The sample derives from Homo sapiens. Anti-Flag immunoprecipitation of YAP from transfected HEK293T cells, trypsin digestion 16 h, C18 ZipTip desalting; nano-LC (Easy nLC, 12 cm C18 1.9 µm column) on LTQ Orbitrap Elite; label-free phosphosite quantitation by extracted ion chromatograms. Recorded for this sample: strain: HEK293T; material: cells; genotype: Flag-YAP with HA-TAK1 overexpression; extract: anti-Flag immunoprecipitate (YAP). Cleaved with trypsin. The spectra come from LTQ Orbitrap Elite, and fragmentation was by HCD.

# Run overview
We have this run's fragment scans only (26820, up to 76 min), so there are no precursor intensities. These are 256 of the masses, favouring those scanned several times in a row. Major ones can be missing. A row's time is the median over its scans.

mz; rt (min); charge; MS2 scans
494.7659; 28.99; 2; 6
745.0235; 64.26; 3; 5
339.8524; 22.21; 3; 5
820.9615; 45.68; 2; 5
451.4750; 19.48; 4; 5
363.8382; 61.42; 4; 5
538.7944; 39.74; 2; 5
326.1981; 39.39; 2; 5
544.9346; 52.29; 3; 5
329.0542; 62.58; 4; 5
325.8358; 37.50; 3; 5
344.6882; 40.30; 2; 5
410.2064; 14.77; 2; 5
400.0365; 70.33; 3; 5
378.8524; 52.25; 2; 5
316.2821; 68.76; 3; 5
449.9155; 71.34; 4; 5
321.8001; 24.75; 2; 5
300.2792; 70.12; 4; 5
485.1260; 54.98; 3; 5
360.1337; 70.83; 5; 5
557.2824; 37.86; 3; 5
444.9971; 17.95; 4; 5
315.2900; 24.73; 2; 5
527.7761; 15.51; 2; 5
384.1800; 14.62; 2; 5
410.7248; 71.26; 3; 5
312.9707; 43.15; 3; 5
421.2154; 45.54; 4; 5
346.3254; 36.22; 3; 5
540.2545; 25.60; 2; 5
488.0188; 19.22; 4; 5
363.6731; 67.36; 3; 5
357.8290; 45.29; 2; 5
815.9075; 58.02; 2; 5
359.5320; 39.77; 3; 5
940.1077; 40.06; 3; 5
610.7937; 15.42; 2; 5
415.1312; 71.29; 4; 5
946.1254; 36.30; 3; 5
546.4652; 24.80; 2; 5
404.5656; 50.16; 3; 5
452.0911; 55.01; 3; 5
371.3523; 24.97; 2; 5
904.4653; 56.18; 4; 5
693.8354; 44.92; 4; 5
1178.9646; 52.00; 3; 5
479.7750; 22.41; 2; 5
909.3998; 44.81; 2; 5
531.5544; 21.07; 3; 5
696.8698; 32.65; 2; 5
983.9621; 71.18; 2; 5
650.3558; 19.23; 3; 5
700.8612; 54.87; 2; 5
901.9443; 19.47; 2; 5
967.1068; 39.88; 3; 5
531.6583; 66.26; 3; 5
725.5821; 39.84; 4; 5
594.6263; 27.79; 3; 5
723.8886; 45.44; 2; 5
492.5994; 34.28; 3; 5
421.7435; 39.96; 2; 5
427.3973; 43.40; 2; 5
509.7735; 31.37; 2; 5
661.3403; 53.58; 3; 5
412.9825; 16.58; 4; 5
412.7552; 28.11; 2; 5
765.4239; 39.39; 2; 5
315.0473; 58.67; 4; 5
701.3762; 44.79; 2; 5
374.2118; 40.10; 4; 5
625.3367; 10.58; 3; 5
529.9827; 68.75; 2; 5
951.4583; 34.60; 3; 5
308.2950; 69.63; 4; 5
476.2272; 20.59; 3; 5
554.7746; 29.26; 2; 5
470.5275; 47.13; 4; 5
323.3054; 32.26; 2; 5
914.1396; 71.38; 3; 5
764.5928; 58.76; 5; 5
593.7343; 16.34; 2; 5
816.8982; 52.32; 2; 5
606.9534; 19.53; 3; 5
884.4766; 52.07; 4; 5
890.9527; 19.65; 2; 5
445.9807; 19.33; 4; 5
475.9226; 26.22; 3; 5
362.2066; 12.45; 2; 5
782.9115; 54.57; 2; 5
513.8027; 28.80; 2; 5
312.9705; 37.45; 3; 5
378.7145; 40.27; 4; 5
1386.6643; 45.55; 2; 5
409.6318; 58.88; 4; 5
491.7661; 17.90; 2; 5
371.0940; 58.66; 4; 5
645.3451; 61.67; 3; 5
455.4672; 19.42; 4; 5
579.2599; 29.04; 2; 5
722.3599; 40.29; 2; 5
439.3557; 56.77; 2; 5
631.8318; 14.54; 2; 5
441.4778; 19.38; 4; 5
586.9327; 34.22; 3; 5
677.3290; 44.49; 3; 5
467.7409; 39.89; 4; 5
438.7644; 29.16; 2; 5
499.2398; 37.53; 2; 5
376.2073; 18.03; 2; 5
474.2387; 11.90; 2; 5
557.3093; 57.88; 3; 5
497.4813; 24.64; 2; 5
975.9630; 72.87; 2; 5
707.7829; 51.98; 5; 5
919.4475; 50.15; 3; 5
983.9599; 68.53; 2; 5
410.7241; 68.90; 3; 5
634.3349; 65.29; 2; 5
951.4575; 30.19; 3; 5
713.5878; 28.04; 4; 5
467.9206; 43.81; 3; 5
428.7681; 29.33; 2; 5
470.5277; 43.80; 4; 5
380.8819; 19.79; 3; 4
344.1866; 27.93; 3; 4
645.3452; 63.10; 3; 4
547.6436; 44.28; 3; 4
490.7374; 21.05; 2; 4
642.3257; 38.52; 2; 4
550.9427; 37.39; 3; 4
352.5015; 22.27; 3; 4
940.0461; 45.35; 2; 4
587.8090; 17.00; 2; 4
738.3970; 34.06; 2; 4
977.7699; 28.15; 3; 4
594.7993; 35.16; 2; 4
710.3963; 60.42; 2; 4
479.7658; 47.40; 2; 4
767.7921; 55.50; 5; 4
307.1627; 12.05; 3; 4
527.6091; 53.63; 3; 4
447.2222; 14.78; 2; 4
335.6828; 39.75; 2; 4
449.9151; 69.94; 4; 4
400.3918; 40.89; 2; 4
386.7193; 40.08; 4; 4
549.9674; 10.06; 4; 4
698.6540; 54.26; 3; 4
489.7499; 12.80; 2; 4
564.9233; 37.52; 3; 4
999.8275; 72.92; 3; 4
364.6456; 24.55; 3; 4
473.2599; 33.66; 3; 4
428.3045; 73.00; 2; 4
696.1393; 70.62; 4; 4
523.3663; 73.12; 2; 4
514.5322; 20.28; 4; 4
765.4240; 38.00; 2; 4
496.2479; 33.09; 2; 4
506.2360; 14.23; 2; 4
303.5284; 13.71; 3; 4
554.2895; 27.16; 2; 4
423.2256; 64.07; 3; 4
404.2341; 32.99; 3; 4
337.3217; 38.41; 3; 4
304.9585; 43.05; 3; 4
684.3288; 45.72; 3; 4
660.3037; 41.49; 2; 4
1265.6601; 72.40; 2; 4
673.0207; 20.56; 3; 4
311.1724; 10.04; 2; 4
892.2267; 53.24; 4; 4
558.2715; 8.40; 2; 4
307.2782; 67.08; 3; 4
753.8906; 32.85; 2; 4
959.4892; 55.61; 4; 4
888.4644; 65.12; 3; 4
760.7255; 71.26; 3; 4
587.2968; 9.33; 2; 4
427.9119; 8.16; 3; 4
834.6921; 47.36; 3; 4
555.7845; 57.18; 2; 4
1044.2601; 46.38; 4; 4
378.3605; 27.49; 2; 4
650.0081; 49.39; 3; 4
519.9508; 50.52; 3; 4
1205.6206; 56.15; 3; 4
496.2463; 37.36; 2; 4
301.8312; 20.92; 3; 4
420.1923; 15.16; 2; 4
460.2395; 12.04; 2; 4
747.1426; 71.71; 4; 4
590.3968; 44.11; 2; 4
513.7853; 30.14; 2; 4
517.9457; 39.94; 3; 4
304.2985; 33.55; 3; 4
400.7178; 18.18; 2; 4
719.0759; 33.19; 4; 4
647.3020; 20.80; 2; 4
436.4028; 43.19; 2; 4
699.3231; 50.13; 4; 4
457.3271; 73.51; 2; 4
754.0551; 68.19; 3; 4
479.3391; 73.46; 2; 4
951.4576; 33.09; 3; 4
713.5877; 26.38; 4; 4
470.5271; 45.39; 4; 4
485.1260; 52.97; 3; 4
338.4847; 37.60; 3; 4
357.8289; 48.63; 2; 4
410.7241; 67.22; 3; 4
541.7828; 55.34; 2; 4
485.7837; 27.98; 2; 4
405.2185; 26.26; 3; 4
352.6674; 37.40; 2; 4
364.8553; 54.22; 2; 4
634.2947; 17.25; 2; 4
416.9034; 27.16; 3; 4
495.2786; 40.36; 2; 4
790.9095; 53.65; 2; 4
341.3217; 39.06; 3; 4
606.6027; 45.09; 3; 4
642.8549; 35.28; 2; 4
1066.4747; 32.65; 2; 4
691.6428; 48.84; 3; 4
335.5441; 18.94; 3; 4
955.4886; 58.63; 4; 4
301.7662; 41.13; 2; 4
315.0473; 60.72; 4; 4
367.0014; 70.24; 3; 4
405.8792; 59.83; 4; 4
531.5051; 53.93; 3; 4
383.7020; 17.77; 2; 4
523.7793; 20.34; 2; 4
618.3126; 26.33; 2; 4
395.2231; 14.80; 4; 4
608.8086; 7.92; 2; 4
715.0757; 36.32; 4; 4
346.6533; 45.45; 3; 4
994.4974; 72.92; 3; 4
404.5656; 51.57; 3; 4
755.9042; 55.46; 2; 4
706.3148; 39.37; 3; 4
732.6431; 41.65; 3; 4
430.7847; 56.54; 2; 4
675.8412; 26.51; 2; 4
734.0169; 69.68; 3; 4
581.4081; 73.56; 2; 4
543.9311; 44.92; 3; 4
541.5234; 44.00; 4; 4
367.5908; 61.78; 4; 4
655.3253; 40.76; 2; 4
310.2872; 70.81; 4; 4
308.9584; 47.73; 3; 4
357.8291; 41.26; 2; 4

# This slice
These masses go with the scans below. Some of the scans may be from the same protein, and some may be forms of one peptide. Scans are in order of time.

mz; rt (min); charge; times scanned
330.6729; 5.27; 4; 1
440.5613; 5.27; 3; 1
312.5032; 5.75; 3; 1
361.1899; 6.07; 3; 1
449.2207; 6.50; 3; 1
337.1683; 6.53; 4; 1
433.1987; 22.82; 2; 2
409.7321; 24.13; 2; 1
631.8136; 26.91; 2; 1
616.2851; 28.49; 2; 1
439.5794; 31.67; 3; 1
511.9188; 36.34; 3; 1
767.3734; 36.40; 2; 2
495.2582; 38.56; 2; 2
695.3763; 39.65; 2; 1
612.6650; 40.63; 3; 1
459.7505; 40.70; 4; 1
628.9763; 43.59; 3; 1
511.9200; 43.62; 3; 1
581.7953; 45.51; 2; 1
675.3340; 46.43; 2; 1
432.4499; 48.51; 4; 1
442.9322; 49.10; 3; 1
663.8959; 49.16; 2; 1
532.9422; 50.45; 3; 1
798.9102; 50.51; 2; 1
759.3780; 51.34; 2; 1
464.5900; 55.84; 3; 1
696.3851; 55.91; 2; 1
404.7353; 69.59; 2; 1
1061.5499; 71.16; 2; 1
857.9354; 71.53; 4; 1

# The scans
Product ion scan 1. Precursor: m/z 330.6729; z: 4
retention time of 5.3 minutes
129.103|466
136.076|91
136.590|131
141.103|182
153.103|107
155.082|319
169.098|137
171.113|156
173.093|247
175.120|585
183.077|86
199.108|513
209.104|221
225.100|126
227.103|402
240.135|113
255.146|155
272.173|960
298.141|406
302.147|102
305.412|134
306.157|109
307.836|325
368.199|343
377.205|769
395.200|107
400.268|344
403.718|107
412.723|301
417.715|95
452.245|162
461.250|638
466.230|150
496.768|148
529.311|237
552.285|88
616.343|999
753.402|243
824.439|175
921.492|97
Peak identities: y1 at 175.120, y2 at 272.173, y2++ at 136.590, y3 at 400.268, y4 at 529.311, y5 at 616.343, y6 at 753.402, y6++ at 377.205, y7 at 824.439, y7++ at 412.723, y8 at 921.492, y8++ at 461.250, y8+++ at 307.836, y9++ at 496.768, y11++++ at 305.412, b2 at 199.108, y2-NH3 at 255.146, y6-H2O++ at 368.199, y7-H2O++ at 403.718, y8-H2O++ at 452.245, y10-H2O++ at 552.285, a2 at 171.113, int. AP-CO at 141.103, int. AP at 169.098, int. AH at 209.104, int. HS at 225.100, int. PE at 227.103, int. APA at 240.135, int. PEA at 298.141, int. PAH at 306.157, int. PEAPA at 466.230
Peptide: TPEAPAHSEKPR 0.99
From: SPATS2-like protein (SPATS2L, Q9NUQ6)

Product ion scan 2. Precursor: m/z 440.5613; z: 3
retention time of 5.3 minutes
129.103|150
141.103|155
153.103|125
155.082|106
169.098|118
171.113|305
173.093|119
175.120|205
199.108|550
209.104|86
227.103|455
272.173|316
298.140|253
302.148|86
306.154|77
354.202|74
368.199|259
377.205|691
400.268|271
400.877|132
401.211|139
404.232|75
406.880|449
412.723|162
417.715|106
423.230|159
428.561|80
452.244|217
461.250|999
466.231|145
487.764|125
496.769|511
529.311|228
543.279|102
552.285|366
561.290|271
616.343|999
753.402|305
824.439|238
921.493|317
The same neutral mass as scan 1, at another charge and at about the same time. Recurring here: that scan's y5, y6, y6++, y7, y7++, y8, y8++ and y9++.
Peak identities: y1 at 175.120, y2 at 272.173, y3 at 400.268, y4 at 529.311, y5 at 616.343, y6 at 753.402, y6++ at 377.205, y7 at 824.439, y7++ at 412.723, y8 at 921.493, y8++ at 461.250, y9++ at 496.769, y10++ at 561.290, y11+++ at 406.880, b2 at 199.108, y6-H2O++ at 368.199, y8-H2O++ at 452.244, y9-H2O++ at 487.764, y10-H2O++ at 552.285, a2 at 171.113, int. AP-CO at 141.103, int. AP at 169.098, int. AH at 209.104, int. PE at 227.103, int. PEA at 298.140, int. PAH at 306.154, int. PEAPA at 466.231
Peptide: TPEAPAHSEKPR 0.99
From: SPATS2-like protein (SPATS2L, Q9NUQ6)

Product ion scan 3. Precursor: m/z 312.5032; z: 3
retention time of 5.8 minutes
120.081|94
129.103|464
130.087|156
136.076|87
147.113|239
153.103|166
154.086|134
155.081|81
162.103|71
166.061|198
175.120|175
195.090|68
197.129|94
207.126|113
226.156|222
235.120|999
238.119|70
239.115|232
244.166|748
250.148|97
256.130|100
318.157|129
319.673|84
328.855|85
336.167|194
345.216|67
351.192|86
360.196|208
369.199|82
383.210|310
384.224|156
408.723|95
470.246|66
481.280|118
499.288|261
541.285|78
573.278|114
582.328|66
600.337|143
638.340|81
Peak identities: y1 at 147.113, y2 at 244.166, y3 at 345.216, y5 at 499.288, y5++ at 250.148, y6 at 600.337, y7++ at 369.199, b3 at 336.167, y1-H2O at 129.103, y1-NH3 at 130.087, y2-H2O at 226.156, y4-H2O at 384.224, y5-H2O at 481.280, y6-H2O at 582.328, y7-H2O++ at 360.196, y8-H2O++ at 408.723, b3-H2O at 318.157, b6-H2O at 573.278, int. PG at 155.081, int. PH-CO at 207.126, int. PH at 235.120, int. TPG-H2O at 238.119, int. HT at 239.115, int. TPG at 256.130
Peptide: TPHTPGTPK 0.99
From: Isoform 4 of Microtubule-associated protein 2 (MAP2, P11137-4) (or a close relative)

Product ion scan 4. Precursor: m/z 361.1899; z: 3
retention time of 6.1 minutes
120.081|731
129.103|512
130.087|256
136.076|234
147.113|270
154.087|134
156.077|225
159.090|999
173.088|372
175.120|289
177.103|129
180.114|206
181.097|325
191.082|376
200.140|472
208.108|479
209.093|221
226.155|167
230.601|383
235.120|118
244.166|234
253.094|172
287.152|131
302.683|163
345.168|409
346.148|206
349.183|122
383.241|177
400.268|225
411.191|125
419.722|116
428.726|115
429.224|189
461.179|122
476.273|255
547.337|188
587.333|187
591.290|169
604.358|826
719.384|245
Peak identities: y1 at 147.113, y2 at 244.166, y3 at 400.268, y4 at 547.337, y5 at 604.358, y5++ at 302.683, y6 at 719.384, y7++ at 428.726, y1-H2O at 129.103, y1-NH3 at 130.087, y2-H2O at 226.155, y3-NH3 at 383.241, y5-NH3 at 587.333, b2-H2O at 208.108, b2-NH3 at 209.093, b3-H2O at 345.168, b3-NH3 at 346.148, b3-H2O++ at 173.088, b4-NH3 at 461.179, b4-H2O++ at 230.601, b7-NH3++ at 411.191, int. PH at 235.120, int. HN[+0.9840] at 253.094, imm. F at 120.081
Peptide: QPHN[+0.9840]GFRPK 0.99
From: SPATS2-like protein (SPATS2L, Q9NUQ6)

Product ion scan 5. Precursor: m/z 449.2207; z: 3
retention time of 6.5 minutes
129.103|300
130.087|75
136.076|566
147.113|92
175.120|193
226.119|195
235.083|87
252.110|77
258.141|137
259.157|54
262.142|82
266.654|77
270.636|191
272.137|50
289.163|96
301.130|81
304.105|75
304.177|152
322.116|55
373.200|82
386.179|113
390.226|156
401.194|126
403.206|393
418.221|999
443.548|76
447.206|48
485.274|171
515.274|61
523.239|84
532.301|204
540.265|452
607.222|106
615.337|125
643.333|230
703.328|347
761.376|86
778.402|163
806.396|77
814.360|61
Peak identities: y1 at 175.120, y2 at 289.163, y3 at 403.206, y4 at 540.265, y4++ at 270.636, y5 at 703.328, b2 at 304.177, b3 at 418.221, b4 at 515.274, b4++ at 258.141, b5 at 643.333, b6 at 806.396, y2-NH3 at 272.137, y3-NH3 at 386.179, y4-NH3 at 523.239, y6-NH3 at 814.360, b3-NH3 at 401.194, a3 at 390.226, a5 at 615.337, a6 at 778.402, precursor-NH3+++ at 443.548, int. PQ at 226.119, int. HN at 252.110, int. YH at 301.130, imm. Y at 136.076
Peptide: RFNPQYHNNR 0.90
From: SPATS2-like protein (SPATS2L, Q9NUQ6)

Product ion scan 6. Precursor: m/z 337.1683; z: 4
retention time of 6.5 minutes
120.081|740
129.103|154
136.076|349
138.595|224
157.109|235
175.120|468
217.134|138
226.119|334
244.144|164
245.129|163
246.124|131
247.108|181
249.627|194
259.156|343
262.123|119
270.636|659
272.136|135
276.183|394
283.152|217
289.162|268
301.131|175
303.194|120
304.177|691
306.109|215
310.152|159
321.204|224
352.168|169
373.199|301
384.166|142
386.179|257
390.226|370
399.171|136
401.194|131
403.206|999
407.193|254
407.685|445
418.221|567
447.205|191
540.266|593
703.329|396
The same neutral mass as scan 5, at another charge and at about the same time. Shared peaks include that scan's b2, b3, y1, y2, y3, y4, y4++ and y5.
Peak identities: y1 at 175.120, y2 at 289.162, y3 at 403.206, y4 at 540.266, y4++ at 270.636, y5 at 703.329, y5++ at 352.168, y7+++ at 310.152, b2 at 304.177, b3 at 418.221, y1-H2O at 157.109, y2-NH3 at 272.136, y3-NH3 at 386.179, y4-NH3++ at 262.123, y6-NH3++ at 407.685, b3-NH3 at 401.194, b4-NH3++ at 249.627, a2 at 276.183, a3 at 390.226, int. PQ at 226.119, int. YH at 301.131, imm. F at 120.081, imm. Y at 136.076
Peptide: RFNPQYHNNR 0.99
From: SPATS2-like protein (SPATS2L, Q9NUQ6)

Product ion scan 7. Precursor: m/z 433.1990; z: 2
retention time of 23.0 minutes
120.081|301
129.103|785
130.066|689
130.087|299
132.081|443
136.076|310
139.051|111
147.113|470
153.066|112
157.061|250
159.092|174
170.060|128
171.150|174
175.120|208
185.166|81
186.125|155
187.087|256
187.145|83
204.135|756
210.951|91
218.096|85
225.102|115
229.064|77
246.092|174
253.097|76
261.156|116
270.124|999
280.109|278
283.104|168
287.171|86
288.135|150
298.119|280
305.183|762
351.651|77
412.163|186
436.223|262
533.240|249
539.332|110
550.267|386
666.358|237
Peak identities: y1 at 147.113, y2 at 204.135, y3 at 305.183, y4 at 436.223, y5 at 550.267, y1-H2O at 129.103, y1-NH3 at 130.087, y2-H2O at 186.125, y3-H2O at 287.171, y5-NH3 at 533.240, b2-H2O at 298.119, b3-H2O at 412.163, a2 at 288.135, imm. W at 159.092
Peptide: EWNMTGK 0.95
From: SPATS2-like protein (SPATS2L, Q9NUQ6)

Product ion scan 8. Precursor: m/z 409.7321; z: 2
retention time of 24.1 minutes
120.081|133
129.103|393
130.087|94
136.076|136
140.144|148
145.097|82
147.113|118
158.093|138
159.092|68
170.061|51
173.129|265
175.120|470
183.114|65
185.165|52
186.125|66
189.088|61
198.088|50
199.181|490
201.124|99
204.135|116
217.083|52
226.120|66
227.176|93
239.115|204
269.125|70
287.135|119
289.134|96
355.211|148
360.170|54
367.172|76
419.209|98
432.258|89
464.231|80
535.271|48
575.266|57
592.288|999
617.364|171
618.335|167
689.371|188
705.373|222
Peak identities: y1 at 175.120, y4 at 464.231, y5 at 535.271, y6 at 592.288, y7 at 705.373, b2 at 227.176, y1-NH3 at 158.093, y3-NH3 at 360.170, y6-NH3 at 575.266, a2 at 199.181
Peptide: LLGASMAR 0.99
From: Polypeptide N-acetylgalactosaminyltransferase-like 6 (GALNTL6, Q49A17)

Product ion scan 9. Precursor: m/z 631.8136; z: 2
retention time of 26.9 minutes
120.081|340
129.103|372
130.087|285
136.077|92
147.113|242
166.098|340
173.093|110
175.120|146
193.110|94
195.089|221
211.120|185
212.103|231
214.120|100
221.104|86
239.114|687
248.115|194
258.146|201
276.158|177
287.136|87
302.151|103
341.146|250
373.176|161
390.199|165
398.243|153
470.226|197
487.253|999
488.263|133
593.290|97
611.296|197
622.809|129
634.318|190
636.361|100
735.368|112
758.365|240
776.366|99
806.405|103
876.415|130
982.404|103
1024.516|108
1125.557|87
Peak identities: y1 at 147.113, y2 at 276.158, y3 at 390.199, y4 at 487.253, y5 at 634.318, y6 at 735.368, y7 at 806.405, y9 at 1024.516, y10 at 1125.557, b2 at 239.114, b7 at 776.366, y1-H2O at 129.103, y1-NH3 at 130.087, y2-H2O at 258.146, y3-NH3 at 373.176, y4-NH3 at 470.226, b2-H2O at 221.104, b6-H2O at 611.296, b7-H2O at 758.365, a2 at 211.120, precursor-H2O++ at 622.809, int. TA at 173.093, int. PN at 212.103, int. PNE at 341.146, imm. F at 120.081
Peptide: HTAFATFPNEK 0.99
From: RNA-binding region-containing protein 3 (RNPC3, Q96LT9)

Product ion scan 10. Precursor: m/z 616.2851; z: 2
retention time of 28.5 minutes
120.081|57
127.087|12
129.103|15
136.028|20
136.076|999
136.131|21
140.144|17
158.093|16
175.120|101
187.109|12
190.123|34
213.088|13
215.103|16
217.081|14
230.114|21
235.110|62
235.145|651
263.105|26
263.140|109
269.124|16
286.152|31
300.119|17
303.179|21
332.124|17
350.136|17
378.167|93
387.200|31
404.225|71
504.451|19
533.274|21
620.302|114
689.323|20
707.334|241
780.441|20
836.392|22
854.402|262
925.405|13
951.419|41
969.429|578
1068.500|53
Peak identities: y1 at 175.120, y2 at 303.179, y3 at 404.225, y4 at 533.274, y5 at 620.302, y6 at 707.334, y7 at 854.402, y8 at 969.429, y9 at 1068.500, b2 at 263.140, b3 at 378.167, y1-NH3 at 158.093, y2-NH3 at 286.152, y3-NH3 at 387.200, y6-H2O at 689.323, y7-H2O at 836.392, y8-H2O at 951.419, a2 at 235.145, int. VD-CO at 187.109, int. VD at 215.103, int. SE at 217.081, int. TQ at 230.114, int. FS at 235.110, int. DF at 263.105, int. DFS-H2O at 332.124, int. DFS at 350.136, imm. F at 120.081, imm. Y at 136.076
Peptide: YVDFSSETQR 0.99
From: RNA-binding region-containing protein 3 (RNPC3, Q96LT9)

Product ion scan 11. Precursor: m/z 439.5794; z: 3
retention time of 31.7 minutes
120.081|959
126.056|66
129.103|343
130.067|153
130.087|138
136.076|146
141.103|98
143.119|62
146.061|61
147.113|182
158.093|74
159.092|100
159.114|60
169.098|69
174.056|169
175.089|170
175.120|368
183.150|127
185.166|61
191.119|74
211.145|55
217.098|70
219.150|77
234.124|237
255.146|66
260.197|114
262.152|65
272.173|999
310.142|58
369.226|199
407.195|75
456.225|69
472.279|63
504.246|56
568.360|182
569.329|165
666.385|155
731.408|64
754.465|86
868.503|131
Peak identities: y1 at 175.120, y2 at 272.173, y3 at 369.226, y5 at 568.360, y7 at 754.465, y8 at 868.503, y1-NH3 at 158.093, y2-NH3 at 255.146, a2 at 175.089, imm. F at 120.081
Peptide: MAFVNSVAKPPR 0.99
From: Elongin-A (ELOA, Q14241)

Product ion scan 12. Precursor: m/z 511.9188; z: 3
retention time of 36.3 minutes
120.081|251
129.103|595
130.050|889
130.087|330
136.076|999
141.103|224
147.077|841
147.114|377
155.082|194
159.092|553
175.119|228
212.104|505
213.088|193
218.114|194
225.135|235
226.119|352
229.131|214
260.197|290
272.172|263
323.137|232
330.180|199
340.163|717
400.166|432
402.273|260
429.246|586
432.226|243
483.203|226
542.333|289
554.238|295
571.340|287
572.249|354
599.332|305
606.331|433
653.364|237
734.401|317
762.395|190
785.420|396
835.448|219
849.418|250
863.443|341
Peak identities: y1 at 147.114, y2 at 260.197, y4 at 402.273, y6 at 606.331, y8 at 849.418, b3 at 226.119, b6 at 572.249, y1-H2O at 129.103, y1-NH3 at 130.087, y6-CH4SO at 542.333, y8-CH4SO at 785.420, b6-H2O at 554.238, a2 at 141.103, int. PGMN at 400.166
Peptide: APGMNTIDQGM[+15.9949]AALK 0.99
From: YTH domain-containing family protein 2 (YTHDF2, Q9Y5A9)

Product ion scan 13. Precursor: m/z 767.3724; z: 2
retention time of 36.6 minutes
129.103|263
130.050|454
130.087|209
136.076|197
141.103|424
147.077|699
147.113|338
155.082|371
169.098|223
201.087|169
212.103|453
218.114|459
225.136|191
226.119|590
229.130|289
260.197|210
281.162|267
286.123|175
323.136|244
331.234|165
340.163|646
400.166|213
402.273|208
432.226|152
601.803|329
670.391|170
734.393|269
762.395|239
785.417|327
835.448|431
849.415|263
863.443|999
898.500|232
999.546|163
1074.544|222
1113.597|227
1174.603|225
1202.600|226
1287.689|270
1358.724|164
The same neutral mass as scan 12, in a different charge state and at about the same time. Shared peaks include scan 12's b3, y1, y2, y4 and y8.
Peak identities: y1 at 147.113, y2 at 260.197, y3 at 331.234, y4 at 402.273, y7 at 734.393, y8 at 849.415, b2 at 169.098, b3 at 226.119, y1-H2O at 129.103, y1-NH3 at 130.087, y7-CH4SO at 670.391, y8-CH4SO at 785.417, y9-CH4SO at 898.500, y10-CH4SO at 999.546, y11-CH4SO at 1113.597, a2 at 141.103, int. PGM at 286.123, int. PGMN at 400.166
Peptide: APGMNTIDQGM[+15.9949]AALK 0.90
From: YTH domain-containing family protein 2 (YTHDF2, Q9Y5A9)

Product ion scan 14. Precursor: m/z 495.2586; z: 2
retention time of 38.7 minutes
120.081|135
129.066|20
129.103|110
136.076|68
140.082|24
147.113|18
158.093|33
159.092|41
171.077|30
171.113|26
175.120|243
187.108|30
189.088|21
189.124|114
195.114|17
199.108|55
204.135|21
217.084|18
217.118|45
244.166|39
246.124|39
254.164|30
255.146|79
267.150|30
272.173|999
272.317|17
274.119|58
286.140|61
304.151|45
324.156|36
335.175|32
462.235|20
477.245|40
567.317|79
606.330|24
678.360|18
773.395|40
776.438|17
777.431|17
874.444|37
Peak identities: y1 at 175.120, y2 at 272.173, b3 at 304.151, y1-NH3 at 158.093, y2-NH3 at 255.146, y5-NH3++ at 335.175, b3-H2O at 286.140, imm. W at 159.092
Peptide: TTTWLDPR 0.85; another sequence or form 0.15
From: Membrane-associated guanylate kinase, WW and PDZ domain-containing protein 3 (MAGI3, Q5TCQ9)

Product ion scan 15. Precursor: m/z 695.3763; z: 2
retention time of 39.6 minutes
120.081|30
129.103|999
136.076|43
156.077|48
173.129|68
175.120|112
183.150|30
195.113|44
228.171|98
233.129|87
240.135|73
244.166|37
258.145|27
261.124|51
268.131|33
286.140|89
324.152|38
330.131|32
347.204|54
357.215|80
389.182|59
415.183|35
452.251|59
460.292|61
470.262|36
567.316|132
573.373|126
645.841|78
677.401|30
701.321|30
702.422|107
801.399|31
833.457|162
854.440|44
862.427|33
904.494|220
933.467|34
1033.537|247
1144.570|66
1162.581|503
Peak identities: y1 at 175.120, y3 at 347.204, y4 at 460.292, y5 at 573.373, y6 at 702.422, y7 at 833.457, y8 at 904.494, y9 at 1033.537, y10 at 1162.581, y11++ at 645.841, b2 at 228.171, b3 at 357.215, int. KE-H2O at 240.135, int. KE at 258.145, int. EEA at 330.131
Peptide: VKEEAMEILTAR 0.99
From: SPATS2-like protein (SPATS2L, Q9NUQ6)

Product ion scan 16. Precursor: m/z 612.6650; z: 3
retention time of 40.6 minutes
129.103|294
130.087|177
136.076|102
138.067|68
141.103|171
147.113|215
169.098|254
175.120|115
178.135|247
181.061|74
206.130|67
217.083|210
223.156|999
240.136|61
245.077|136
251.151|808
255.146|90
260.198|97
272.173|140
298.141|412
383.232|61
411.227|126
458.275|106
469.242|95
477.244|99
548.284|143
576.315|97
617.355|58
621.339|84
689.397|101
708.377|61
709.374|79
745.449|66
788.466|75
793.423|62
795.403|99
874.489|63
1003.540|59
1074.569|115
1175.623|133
Peak identities: y1 at 147.113, y2 at 260.198, y5 at 617.355, y6 at 745.449, y7 at 874.489, y8 at 1003.540, y9 at 1074.569, y10 at 1175.623, y12++ at 709.374, y14++ at 793.423, b2 at 251.151, b5 at 548.284, y1-H2O at 129.103, y1-NH3 at 130.087, a2 at 223.156, int. PA-CO at 141.103, int. PA at 169.098, int. ED-CO at 217.083, int. ED at 245.077, int. PAE at 298.141, int. LPAE at 411.227
Peptide: HLPAELTAEEKEDLLK 0.99
From: RNA-binding region-containing protein 3 (RNPC3, Q96LT9)
Likely interfering peptide: LDKSQIHDIVLVGGSTR, 3+, precursor 613.35. Ions: y1 at 175.120, y5 at 477.244, y6 at 576.315, y7 at 689.397, y8 at 788.466

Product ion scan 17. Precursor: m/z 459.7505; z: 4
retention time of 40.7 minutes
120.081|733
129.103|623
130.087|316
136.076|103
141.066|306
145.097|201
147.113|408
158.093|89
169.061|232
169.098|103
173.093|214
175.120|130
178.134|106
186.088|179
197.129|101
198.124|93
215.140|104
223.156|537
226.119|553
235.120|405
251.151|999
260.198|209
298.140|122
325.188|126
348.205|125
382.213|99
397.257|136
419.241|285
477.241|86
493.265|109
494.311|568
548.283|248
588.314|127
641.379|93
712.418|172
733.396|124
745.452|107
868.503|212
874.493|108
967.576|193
Same neutral mass as scan 16, at another charge and at about the same time. Shared peaks include scan 16's b2, b5, y1, y2, y6 and y7.
Peak identities: y1 at 147.113, y2 at 260.198, y6 at 745.452, y7 at 874.493, y10++ at 588.314, b2 at 251.151, b3 at 348.205, b4 at 419.241, b5 at 548.283, y1-H2O at 129.103, y1-NH3 at 130.087, y8-H2O++ at 493.265, a2 at 223.156, int. PAE at 298.140
Peptide: HLPAELTAEEKEDLLK 0.99
From: RNA-binding region-containing protein 3 (RNPC3, Q96LT9)

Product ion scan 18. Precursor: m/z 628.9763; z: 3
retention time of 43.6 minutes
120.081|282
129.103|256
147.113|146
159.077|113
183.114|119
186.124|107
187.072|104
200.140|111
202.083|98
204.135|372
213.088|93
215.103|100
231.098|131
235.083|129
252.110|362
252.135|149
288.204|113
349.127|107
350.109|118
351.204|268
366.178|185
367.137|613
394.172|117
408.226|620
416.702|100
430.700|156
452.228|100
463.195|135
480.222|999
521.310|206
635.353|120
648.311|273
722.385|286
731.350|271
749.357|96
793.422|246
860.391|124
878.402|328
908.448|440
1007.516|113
Peak identities: y1 at 147.113, y2 at 204.135, y3 at 351.204, y4 at 408.226, y5 at 521.310, y6 at 635.353, y7 at 722.385, y8 at 793.422, y9 at 908.448, y10 at 1007.516, b2 at 252.110, b3 at 367.137, b4 at 480.222, b6 at 648.311, b7 at 749.357, b8 at 878.402, y1-H2O at 129.103, y2-H2O at 186.124, b2-NH3 at 235.083, b3-H2O at 349.127, b3-NH3 at 350.109, b4-NH3 at 463.195, b7-H2O at 731.350, b7-H2O++ at 366.178, b8-H2O at 860.391, b8-H2O++ at 430.700, a4 at 452.228, int. AS at 159.077, int. DA at 187.072, int. SN at 202.083, int. TE-H2O at 213.088, int. VD at 215.103, int. TE at 231.098, imm. F at 120.081
Peptide: NHDLPATEVDASNIGFGK 0.99
From: RNA-binding region-containing protein 3 (RNPC3, Q96LT9)

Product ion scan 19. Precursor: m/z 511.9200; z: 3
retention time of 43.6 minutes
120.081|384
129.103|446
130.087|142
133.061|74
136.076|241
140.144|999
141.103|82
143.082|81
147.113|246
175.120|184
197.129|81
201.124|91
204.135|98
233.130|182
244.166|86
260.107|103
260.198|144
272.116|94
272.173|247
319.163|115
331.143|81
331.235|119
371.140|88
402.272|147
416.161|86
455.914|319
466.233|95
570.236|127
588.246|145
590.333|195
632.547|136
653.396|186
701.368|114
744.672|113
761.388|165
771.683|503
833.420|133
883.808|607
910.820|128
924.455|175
The same precursor as scan 12, but 7 min later. A modification may sit on another residue here, which would move the fragments between the two sites. Recurring here: scan 12's y1, y2 and y4.
Peak identities: y1 at 147.113, y2 at 260.198, y3 at 331.235, y4 at 402.272, y6 at 590.333, y8 at 833.420, b6 at 588.246, y1-H2O at 129.103, y1-NH3 at 130.087, y7-NH3 at 701.368, b6-H2O at 570.236, a2 at 141.103, int. GMA at 260.107, int. GMAA at 331.143, int. PGM[+15.9949]N at 416.161
Peptide: APGM[+15.9949]NTIDQGMAALK 0.98
From: YTH domain-containing family protein 2 (YTHDF2, Q9Y5A9)

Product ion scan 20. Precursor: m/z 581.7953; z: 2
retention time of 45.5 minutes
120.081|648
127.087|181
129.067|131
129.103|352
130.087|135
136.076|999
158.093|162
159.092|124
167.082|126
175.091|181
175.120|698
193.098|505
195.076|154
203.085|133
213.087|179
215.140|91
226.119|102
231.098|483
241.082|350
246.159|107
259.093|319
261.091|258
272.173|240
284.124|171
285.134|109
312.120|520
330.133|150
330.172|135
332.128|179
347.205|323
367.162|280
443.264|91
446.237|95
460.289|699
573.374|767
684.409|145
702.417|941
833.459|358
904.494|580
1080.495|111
Relative to scan 15, the neutral mass is about 227.16 Da lighter. The peaks in common include scan 15's y1, y3, y4, y5, y6, y7 and y8.
Peak identities: y1 at 175.120, y2 at 246.159, y3 at 347.205, y4 at 460.289, y5 at 573.374, y6 at 702.417, y7 at 833.459, y8 at 904.494, b2 at 259.093, b3 at 330.133, y1-NH3 at 158.093, y4-NH3 at 443.264, y6-H2O at 684.409, b2-H2O at 241.082, b3-H2O at 312.120, a2 at 231.098, int. AM-CO at 175.091, int. AM at 203.085, int. LT at 215.140, int. ME at 261.091, int. EAM at 332.128
Peptide: EEAMEILTAR 0.99
From: SPATS2-like protein (SPATS2L, Q9NUQ6)

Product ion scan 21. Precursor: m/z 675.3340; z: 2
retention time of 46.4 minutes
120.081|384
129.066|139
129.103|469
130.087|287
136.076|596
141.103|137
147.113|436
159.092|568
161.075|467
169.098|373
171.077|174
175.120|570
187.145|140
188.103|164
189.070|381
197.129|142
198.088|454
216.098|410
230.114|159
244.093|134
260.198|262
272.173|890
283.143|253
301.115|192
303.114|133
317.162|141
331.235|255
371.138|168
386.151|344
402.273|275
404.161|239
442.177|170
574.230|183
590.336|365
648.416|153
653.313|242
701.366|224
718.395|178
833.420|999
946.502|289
Against scan 13, the neutral mass is about 184.08 Da lighter. Shared peaks include that scan's y1, y2, y3 and y4.
Peak identities: y1 at 147.113, y2 at 260.198, y3 at 331.235, y4 at 402.273, y6 at 590.336, y7 at 718.395, y8 at 833.420, y9 at 946.502, b2 at 189.070, b3 at 303.114, b4 at 404.161, y1-H2O at 129.103, y1-NH3 at 130.087, y7-NH3 at 701.366, b4-H2O at 386.151, a2 at 161.075, int. NT-CO at 188.103, int. NT-H2O at 198.088, int. NT at 216.098, int. DQ at 244.093, int. DQG at 301.115
Peptide: GMNTIDQGMAALK 0.99
From: YTH domain-containing family protein 2 (YTHDF2, Q9Y5A9)

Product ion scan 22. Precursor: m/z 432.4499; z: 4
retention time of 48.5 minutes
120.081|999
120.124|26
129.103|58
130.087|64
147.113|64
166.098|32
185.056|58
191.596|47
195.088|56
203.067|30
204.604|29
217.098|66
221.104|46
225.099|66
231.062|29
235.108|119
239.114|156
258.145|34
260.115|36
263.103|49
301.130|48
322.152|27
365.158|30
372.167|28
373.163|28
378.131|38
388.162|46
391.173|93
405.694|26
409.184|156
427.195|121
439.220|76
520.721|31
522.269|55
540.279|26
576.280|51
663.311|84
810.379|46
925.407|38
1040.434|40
Peak identities: y1 at 147.113, y3 at 439.220, y4 at 576.280, y5 at 663.311, y6 at 810.379, y6++ at 405.694, y7 at 925.407, y8 at 1040.434, y8++ at 520.721, b2 at 239.114, b4 at 427.195, b5 at 540.279, y1-H2O at 129.103, y1-NH3 at 130.087, y2-H2O at 258.145, b2-H2O at 221.104, b3-H2O at 322.152, b4-H2O at 409.184, b5-H2O at 522.269, int. DD-CO at 203.067, int. FS-H2O at 217.098, int. SH at 225.099, int. DD at 231.062, int. FS at 235.108, int. FD at 263.103, int. HY at 301.130, int. FSH at 372.167, int. FDD at 378.131, int. SHY at 388.162, imm. F at 120.081
Peptide: HTTSIFDDFSHYEK 0.99
From: YTH domain-containing family protein 2 (YTHDF2, Q9Y5A9)

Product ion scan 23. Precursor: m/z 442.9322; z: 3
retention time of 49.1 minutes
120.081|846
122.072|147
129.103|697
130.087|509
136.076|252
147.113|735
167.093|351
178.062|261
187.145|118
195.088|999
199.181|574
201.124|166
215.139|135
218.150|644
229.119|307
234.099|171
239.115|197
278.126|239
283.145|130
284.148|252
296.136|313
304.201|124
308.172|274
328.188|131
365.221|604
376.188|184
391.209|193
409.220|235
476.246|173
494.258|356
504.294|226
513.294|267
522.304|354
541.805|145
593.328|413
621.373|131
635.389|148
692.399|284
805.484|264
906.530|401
Peak identities: y1 at 147.113, y2 at 218.150, y3 at 365.221, y4 at 494.258, y5 at 593.328, y6 at 692.399, y7 at 805.484, y8 at 906.530, b5 at 522.304, b6 at 635.389, y1-H2O at 129.103, y1-NH3 at 130.087, y2-NH3 at 201.124, y9-H2O++ at 513.294, y10-H2O++ at 541.805, b5-H2O at 504.294, a2 at 199.181, int. GH-CO at 167.093, int. TL-CO at 187.145, int. GH at 195.088, int. TL at 215.139, int. VE at 229.119, int. HT at 239.115, int. GHT-H2O at 278.126, int. GHT at 296.136, int. LGH at 308.172, int. VVE at 328.188, int. VEF at 376.188, int. LGHT at 409.220, imm. F at 120.081
Peptide: LLGHTLVVEFAK 0.99
From: RNA-binding region-containing protein 3 (RNPC3, Q96LT9)

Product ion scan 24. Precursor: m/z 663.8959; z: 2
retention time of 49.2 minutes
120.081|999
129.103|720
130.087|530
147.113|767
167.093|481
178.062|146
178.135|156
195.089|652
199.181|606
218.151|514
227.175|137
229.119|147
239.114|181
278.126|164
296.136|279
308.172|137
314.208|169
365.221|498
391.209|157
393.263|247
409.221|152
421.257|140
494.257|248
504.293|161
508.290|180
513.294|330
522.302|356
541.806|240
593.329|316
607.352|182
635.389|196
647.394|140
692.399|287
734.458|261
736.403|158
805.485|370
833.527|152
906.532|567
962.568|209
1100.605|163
The same neutral mass as scan 23, in a different charge state and at about the same time. Recurring here: scan 23's b6, y1, y2, y3, y5, y6, y7 and y8.
Peak identities: y1 at 147.113, y2 at 218.151, y3 at 365.221, y5 at 593.329, y6 at 692.399, y7 at 805.485, y8 at 906.532, y10 at 1100.605, y11++ at 607.352, b2 at 227.175, b4 at 421.257, b5 at 522.302, b6 at 635.389, b7 at 734.458, b8 at 833.527, b9 at 962.568, y1-H2O at 129.103, y1-NH3 at 130.087, y9-H2O++ at 513.294, y10-H2O++ at 541.806, b5-H2O at 504.293, a2 at 199.181, a4 at 393.263, int. GH-CO at 167.093, int. GH at 195.089, int. VE at 229.119, int. HT at 239.114, int. GHT-H2O at 278.126, int. GHT at 296.136, int. LGH at 308.172, int. TLV at 314.208, int. LGHT at 409.221, imm. F at 120.081
Peptide: LLGHTLVVEFAK 0.99
From: RNA-binding region-containing protein 3 (RNPC3, Q96LT9)

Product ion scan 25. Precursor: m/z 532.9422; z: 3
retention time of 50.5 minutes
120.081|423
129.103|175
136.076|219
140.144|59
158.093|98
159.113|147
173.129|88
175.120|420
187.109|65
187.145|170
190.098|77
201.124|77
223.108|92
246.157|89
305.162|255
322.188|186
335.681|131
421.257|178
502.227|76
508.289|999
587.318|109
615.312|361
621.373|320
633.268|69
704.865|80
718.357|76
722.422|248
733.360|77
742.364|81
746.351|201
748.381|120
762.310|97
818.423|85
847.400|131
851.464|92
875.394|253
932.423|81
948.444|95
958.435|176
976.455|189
Peak identities: y1 at 175.120, y2 at 322.188, y3 at 421.257, y4 at 508.289, y5 at 621.373, y6 at 722.422, y7 at 851.464, y12++ at 742.364, b2 at 201.124, b5 at 615.312, b6 at 746.351, b7 at 875.394, y1-NH3 at 158.093, y2-NH3 at 305.162, y12-H2O++ at 733.360, b8-H2O at 958.435, a2 at 173.129, a5 at 587.318, a6 at 718.357, a7 at 847.400, int. SV-CO at 159.113, int. SV at 187.109, int. SREE at 502.227, imm. F at 120.081
Peptide: ISREEMETLSVFR 0.99
From: RNA-binding region-containing protein 3 (RNPC3, Q96LT9)

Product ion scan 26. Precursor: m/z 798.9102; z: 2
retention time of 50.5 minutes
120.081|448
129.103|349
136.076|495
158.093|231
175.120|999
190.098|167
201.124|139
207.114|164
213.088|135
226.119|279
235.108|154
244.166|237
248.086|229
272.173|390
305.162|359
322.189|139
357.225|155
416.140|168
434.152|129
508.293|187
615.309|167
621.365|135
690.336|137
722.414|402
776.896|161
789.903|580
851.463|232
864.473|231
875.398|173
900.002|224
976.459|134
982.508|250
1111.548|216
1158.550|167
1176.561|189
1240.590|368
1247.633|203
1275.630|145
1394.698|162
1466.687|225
Same neutral mass as scan 25, in a different charge state and at about the same time. The peaks in common include scan 25's b2, b5, b7, y1, y2, y4, y6 and y7.
Peak identities: y1 at 175.120, y2 at 322.189, y4 at 508.293, y6 at 722.414, y7 at 851.463, y8 at 982.508, y9 at 1111.548, y10 at 1240.590, b2 at 201.124, b3 at 357.225, b5 at 615.309, b7 at 875.398, b10 at 1176.561, b11 at 1275.630, y1-NH3 at 158.093, y2-NH3 at 305.162, y11-NH3++ at 690.336, y12-NH3 at 1466.687, b10-H2O at 1158.550, a11 at 1247.633, precursor-H2O++ at 789.903, imm. F at 120.081
Peptide: ISREEMETLSVFR 0.99
From: RNA-binding region-containing protein 3 (RNPC3, Q96LT9)

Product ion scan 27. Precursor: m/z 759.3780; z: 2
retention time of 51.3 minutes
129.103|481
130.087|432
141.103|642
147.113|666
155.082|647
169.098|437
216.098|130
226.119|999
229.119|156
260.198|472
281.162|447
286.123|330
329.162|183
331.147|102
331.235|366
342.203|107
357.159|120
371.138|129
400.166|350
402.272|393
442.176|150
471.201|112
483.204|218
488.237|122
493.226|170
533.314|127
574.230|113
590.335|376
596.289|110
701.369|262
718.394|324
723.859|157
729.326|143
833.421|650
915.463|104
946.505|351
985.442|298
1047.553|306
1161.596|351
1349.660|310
Relative to scan 13, the neutral mass is about 15.99 Da lighter. Shared peaks include that scan's b2, b3, y1, y2, y3 and y4. Shifted by that mass: scan 13's y7 to 718.394, y8 to 833.421.
Peak identities: y1 at 147.113, y2 at 260.198, y3 at 331.235, y4 at 402.272, y5 at 533.314, y6 at 590.335, y7 at 718.394, y8 at 833.421, y9 at 946.505, y10 at 1047.553, y11 at 1161.596, y13 at 1349.660, y14++ at 723.859, b2 at 169.098, b3 at 226.119, b4 at 357.159, b5 at 471.201, b10 at 985.442, y1-H2O at 129.103, y1-NH3 at 130.087, y7-NH3 at 701.369, a2 at 141.103, int. PG at 155.082, int. NT at 216.098, int. ID at 229.119, int. PGM at 286.123, int. GMAA at 331.147, int. PGMN at 400.166
Peptide: APGMNTIDQGMAALK 0.99
From: YTH domain-containing family protein 2 (YTHDF2, Q9Y5A9)

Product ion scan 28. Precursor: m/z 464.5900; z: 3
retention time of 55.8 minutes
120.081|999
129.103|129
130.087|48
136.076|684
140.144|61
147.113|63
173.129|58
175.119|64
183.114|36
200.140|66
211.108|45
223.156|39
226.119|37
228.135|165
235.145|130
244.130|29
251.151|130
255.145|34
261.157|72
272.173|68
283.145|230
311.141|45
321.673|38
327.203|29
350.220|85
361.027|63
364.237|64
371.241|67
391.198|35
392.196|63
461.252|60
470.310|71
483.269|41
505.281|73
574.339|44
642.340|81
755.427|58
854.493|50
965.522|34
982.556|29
Peak identities: y1 at 147.113, y2 at 261.157, y3 at 392.196, y4 at 505.281, y5 at 642.340, y5++ at 321.673, y6 at 755.427, y7 at 854.493, y8 at 982.556, b2 at 311.141, y1-H2O at 129.103, y1-NH3 at 130.087, y2-NH3 at 244.130, y8-NH3 at 965.522, y8-NH3++ at 483.269, a2 at 283.145, int. VQ-CO at 200.140, int. LH-CO at 223.156, int. VQ at 228.135, int. LH at 251.151, int. VQV at 327.203, int. VLH at 350.220, int. LHL at 364.237, int. YVQ at 391.198, imm. F at 120.081, imm. Y at 136.076
Peptide: FYVQVLHLMNK 0.99
From: RNA-binding region-containing protein 3 (RNPC3, Q96LT9)

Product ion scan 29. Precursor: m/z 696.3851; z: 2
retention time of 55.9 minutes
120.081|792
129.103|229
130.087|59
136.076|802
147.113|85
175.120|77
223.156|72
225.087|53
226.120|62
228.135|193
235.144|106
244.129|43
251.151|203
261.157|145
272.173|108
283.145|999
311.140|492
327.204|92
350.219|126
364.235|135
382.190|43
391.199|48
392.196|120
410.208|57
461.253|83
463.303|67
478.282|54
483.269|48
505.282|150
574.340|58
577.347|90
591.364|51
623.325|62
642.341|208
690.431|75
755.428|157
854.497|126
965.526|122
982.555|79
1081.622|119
The same neutral mass as scan 28, in a different charge state and at about the same time. The peaks in common include scan 28's y1, y2, y3, y4, y5, y6, y7 and y8.
Peak identities: y1 at 147.113, y2 at 261.157, y3 at 392.196, y4 at 505.282, y5 at 642.341, y6 at 755.428, y7 at 854.497, y8 at 982.555, y9 at 1081.622, b2 at 311.140, b3 at 410.208, b10++ at 623.325, y1-H2O at 129.103, y1-NH3 at 130.087, y2-NH3 at 244.129, y8-NH3 at 965.526, y8-NH3++ at 483.269, a2 at 283.145, int. LH-CO at 223.156, int. VQ at 228.135, int. LH at 251.151, int. VQV at 327.204, int. VLH at 350.219, int. LHL at 364.235, int. HLM at 382.190, int. YVQ at 391.199, int. VLHL at 463.303, int. QVLH at 478.282, imm. F at 120.081, imm. Y at 136.076
Peptide: FYVQVLHLMNK 0.90
From: RNA-binding region-containing protein 3 (RNPC3, Q96LT9)

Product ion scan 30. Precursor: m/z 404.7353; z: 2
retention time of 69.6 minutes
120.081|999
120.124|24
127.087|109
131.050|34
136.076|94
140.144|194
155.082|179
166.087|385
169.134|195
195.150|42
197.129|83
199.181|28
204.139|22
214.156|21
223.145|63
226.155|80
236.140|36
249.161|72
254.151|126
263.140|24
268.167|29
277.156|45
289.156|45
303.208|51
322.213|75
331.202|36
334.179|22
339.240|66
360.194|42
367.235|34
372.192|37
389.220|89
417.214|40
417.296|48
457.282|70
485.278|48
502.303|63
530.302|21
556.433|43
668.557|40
Peak identities: y1 at 166.087, b2 at 155.082, b3 at 254.151, b4 at 417.214, b5 at 530.302, b3-H2O at 236.140, a2 at 127.087, a3 at 226.155, a4 at 389.220, a5 at 502.303, int. PV-CO at 169.134, int. PV at 197.129, int. YL-CO at 249.161, int. VY at 263.140, int. YL at 277.156, int. PVY at 360.194, imm. F at 120.081, imm. Y at 136.076
Peptide: GPVYLLF 0.95
From: YTH domain-containing family protein 2 (YTHDF2, Q9Y5A9) (or a close relative)

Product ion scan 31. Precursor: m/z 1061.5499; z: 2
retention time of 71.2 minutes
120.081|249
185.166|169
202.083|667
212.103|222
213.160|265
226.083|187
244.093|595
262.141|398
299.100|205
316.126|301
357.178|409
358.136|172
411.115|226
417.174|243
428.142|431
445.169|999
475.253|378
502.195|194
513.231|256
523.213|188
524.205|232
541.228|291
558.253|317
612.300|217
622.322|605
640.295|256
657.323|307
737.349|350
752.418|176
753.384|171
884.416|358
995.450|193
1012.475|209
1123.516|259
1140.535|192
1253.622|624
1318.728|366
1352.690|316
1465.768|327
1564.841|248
Peak identities: y2 at 262.141, y4 at 475.253, y5 at 622.322, y6 at 737.349, y7 at 884.416, y8 at 1012.475, y9 at 1140.535, y10 at 1253.622, y11 at 1352.690, y12 at 1465.768, y13 at 1564.841, b2 at 202.083, b3 at 316.126, b4 at 445.169, b5 at 558.253, b6 at 657.323, y8-NH3 at 995.450, y9-NH3 at 1123.516, b3-NH3 at 299.100, b4-NH3 at 428.142, b5-NH3 at 541.228, b6-NH3 at 640.295, b7-NH3 at 753.384, a4 at 417.174, int. IV-CO at 185.166, int. IV at 213.160, int. NE-H2O at 226.083, int. NE at 244.093, int. NEI at 357.178, int. NNE at 358.136, imm. F at 120.081
Peptide: SNNEIVLVLQQFDFNVDK 0.99
From: SPATS2-like protein (SPATS2L, Q9NUQ6)

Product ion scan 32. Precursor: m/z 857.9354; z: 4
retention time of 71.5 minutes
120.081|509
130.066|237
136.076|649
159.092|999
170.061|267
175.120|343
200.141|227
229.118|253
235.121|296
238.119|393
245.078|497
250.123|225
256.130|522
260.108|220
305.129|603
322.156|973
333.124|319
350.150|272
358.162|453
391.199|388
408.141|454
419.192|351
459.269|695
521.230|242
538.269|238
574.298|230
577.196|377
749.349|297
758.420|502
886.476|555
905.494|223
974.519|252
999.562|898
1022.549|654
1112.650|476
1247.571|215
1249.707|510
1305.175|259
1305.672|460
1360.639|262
Peak identities: y1 at 175.120, y4 at 459.269, y5 at 574.298, y7 at 758.420, y8 at 886.476, y9 at 999.562, y10 at 1112.650, y11 at 1249.707, y16++ at 905.494, y18++ at 1022.549, y23++ at 1305.175, b2 at 350.150, a2 at 322.156, int. DL at 229.118, int. PH at 235.121, int. PSA-H2O at 238.119, int. ED at 245.078, int. PSA at 256.130, int. EDL at 358.162, int. YED at 408.141, int. PSAY at 419.192, int. YEDL at 521.230, imm. F at 120.081, imm. Y at 136.076, imm. W at 159.092, y23++ isotope at 1305.672
Peptide: WYEDLIPSAYFPHSQTMIHLLQALDVANR 0.90
From: Small ribosomal subunit protein mS39 (PTCD3, Q96EY7)

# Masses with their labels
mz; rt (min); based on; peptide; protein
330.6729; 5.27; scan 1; TPEAPAHSEKPR; SPATS2L
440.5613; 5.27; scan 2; TPEAPAHSEKPR; SPATS2L
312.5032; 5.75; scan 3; TPHTPGTPK; MAP2 (or a close relative)
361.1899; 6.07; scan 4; QPHN[+0.9840]GFRPK; SPATS2L
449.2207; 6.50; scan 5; RFNPQYHNNR; SPATS2L
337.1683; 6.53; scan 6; RFNPQYHNNR; SPATS2L
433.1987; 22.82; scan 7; EWNMTGK; SPATS2L
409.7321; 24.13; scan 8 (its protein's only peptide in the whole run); LLGASMAR; GALNTL6 (rests on one peptide)
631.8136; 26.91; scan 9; HTAFATFPNEK; RNPC3
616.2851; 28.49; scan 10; YVDFSSETQR; RNPC3
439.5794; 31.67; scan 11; MAFVNSVAKPPR; ELOA
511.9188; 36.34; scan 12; APGMNTIDQGM[+15.9949]AALK; YTHDF2
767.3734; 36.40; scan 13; APGMNTIDQGM[+15.9949]AALK; YTHDF2
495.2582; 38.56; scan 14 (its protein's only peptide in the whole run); TTTWLDPR; MAGI3 (rests on one peptide)
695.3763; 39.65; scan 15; VKEEAMEILTAR; SPATS2L
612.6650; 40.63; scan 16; HLPAELTAEEKEDLLK; RNPC3
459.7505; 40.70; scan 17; HLPAELTAEEKEDLLK; RNPC3
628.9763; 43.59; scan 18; NHDLPATEVDASNIGFGK; RNPC3
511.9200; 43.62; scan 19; APGM[+15.9949]NTIDQGMAALK; YTHDF2
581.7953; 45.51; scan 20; EEAMEILTAR; SPATS2L
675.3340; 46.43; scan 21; GMNTIDQGMAALK; YTHDF2
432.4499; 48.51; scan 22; HTTSIFDDFSHYEK; YTHDF2
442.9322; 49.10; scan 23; LLGHTLVVEFAK; RNPC3
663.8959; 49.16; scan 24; LLGHTLVVEFAK; RNPC3
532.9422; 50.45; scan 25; ISREEMETLSVFR; RNPC3
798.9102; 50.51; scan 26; ISREEMETLSVFR; RNPC3
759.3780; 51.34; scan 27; APGMNTIDQGMAALK; YTHDF2
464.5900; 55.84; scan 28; FYVQVLHLMNK; RNPC3
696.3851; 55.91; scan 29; FYVQVLHLMNK; RNPC3
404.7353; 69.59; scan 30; GPVYLLF; YTHDF2 (or a close relative)
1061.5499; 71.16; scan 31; SNNEIVLVLQQFDFNVDK; SPATS2L
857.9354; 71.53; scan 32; WYEDLIPSAYFPHSQTMIHLLQALDVANR; PTCD3

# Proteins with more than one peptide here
- Scans 1, 2, 4, 5, 6, 7, 15, 20 and 31: 7 peptides of SPATS2-like protein (SPATS2L, Q9NUQ6). These scans cover residues 25-42, 58-64, 278-289, 436-445, 474-482 and 498-509 of its 558 residues.
- Scans 9, 10, 16, 17, 18, 23, 24, 25, 26, 28 and 29: 7 peptides of RNA-binding region-containing protein 3 (RNPC3, Q96LT9). These scans cover residues 33-48, 66-76, 90-101, 182-192, 347-364, 399-411 and 443-452 of its 517 residues.
- Scans 12, 13, 19, 21, 22, 27 and 30: 4 peptides of YTH domain-containing family protein 2 (YTHDF2, Q9Y5A9). These scans cover residues 179-193, 453-459 and 549-562 of its 579 residues. 1 of the peptides could also come from a close relative.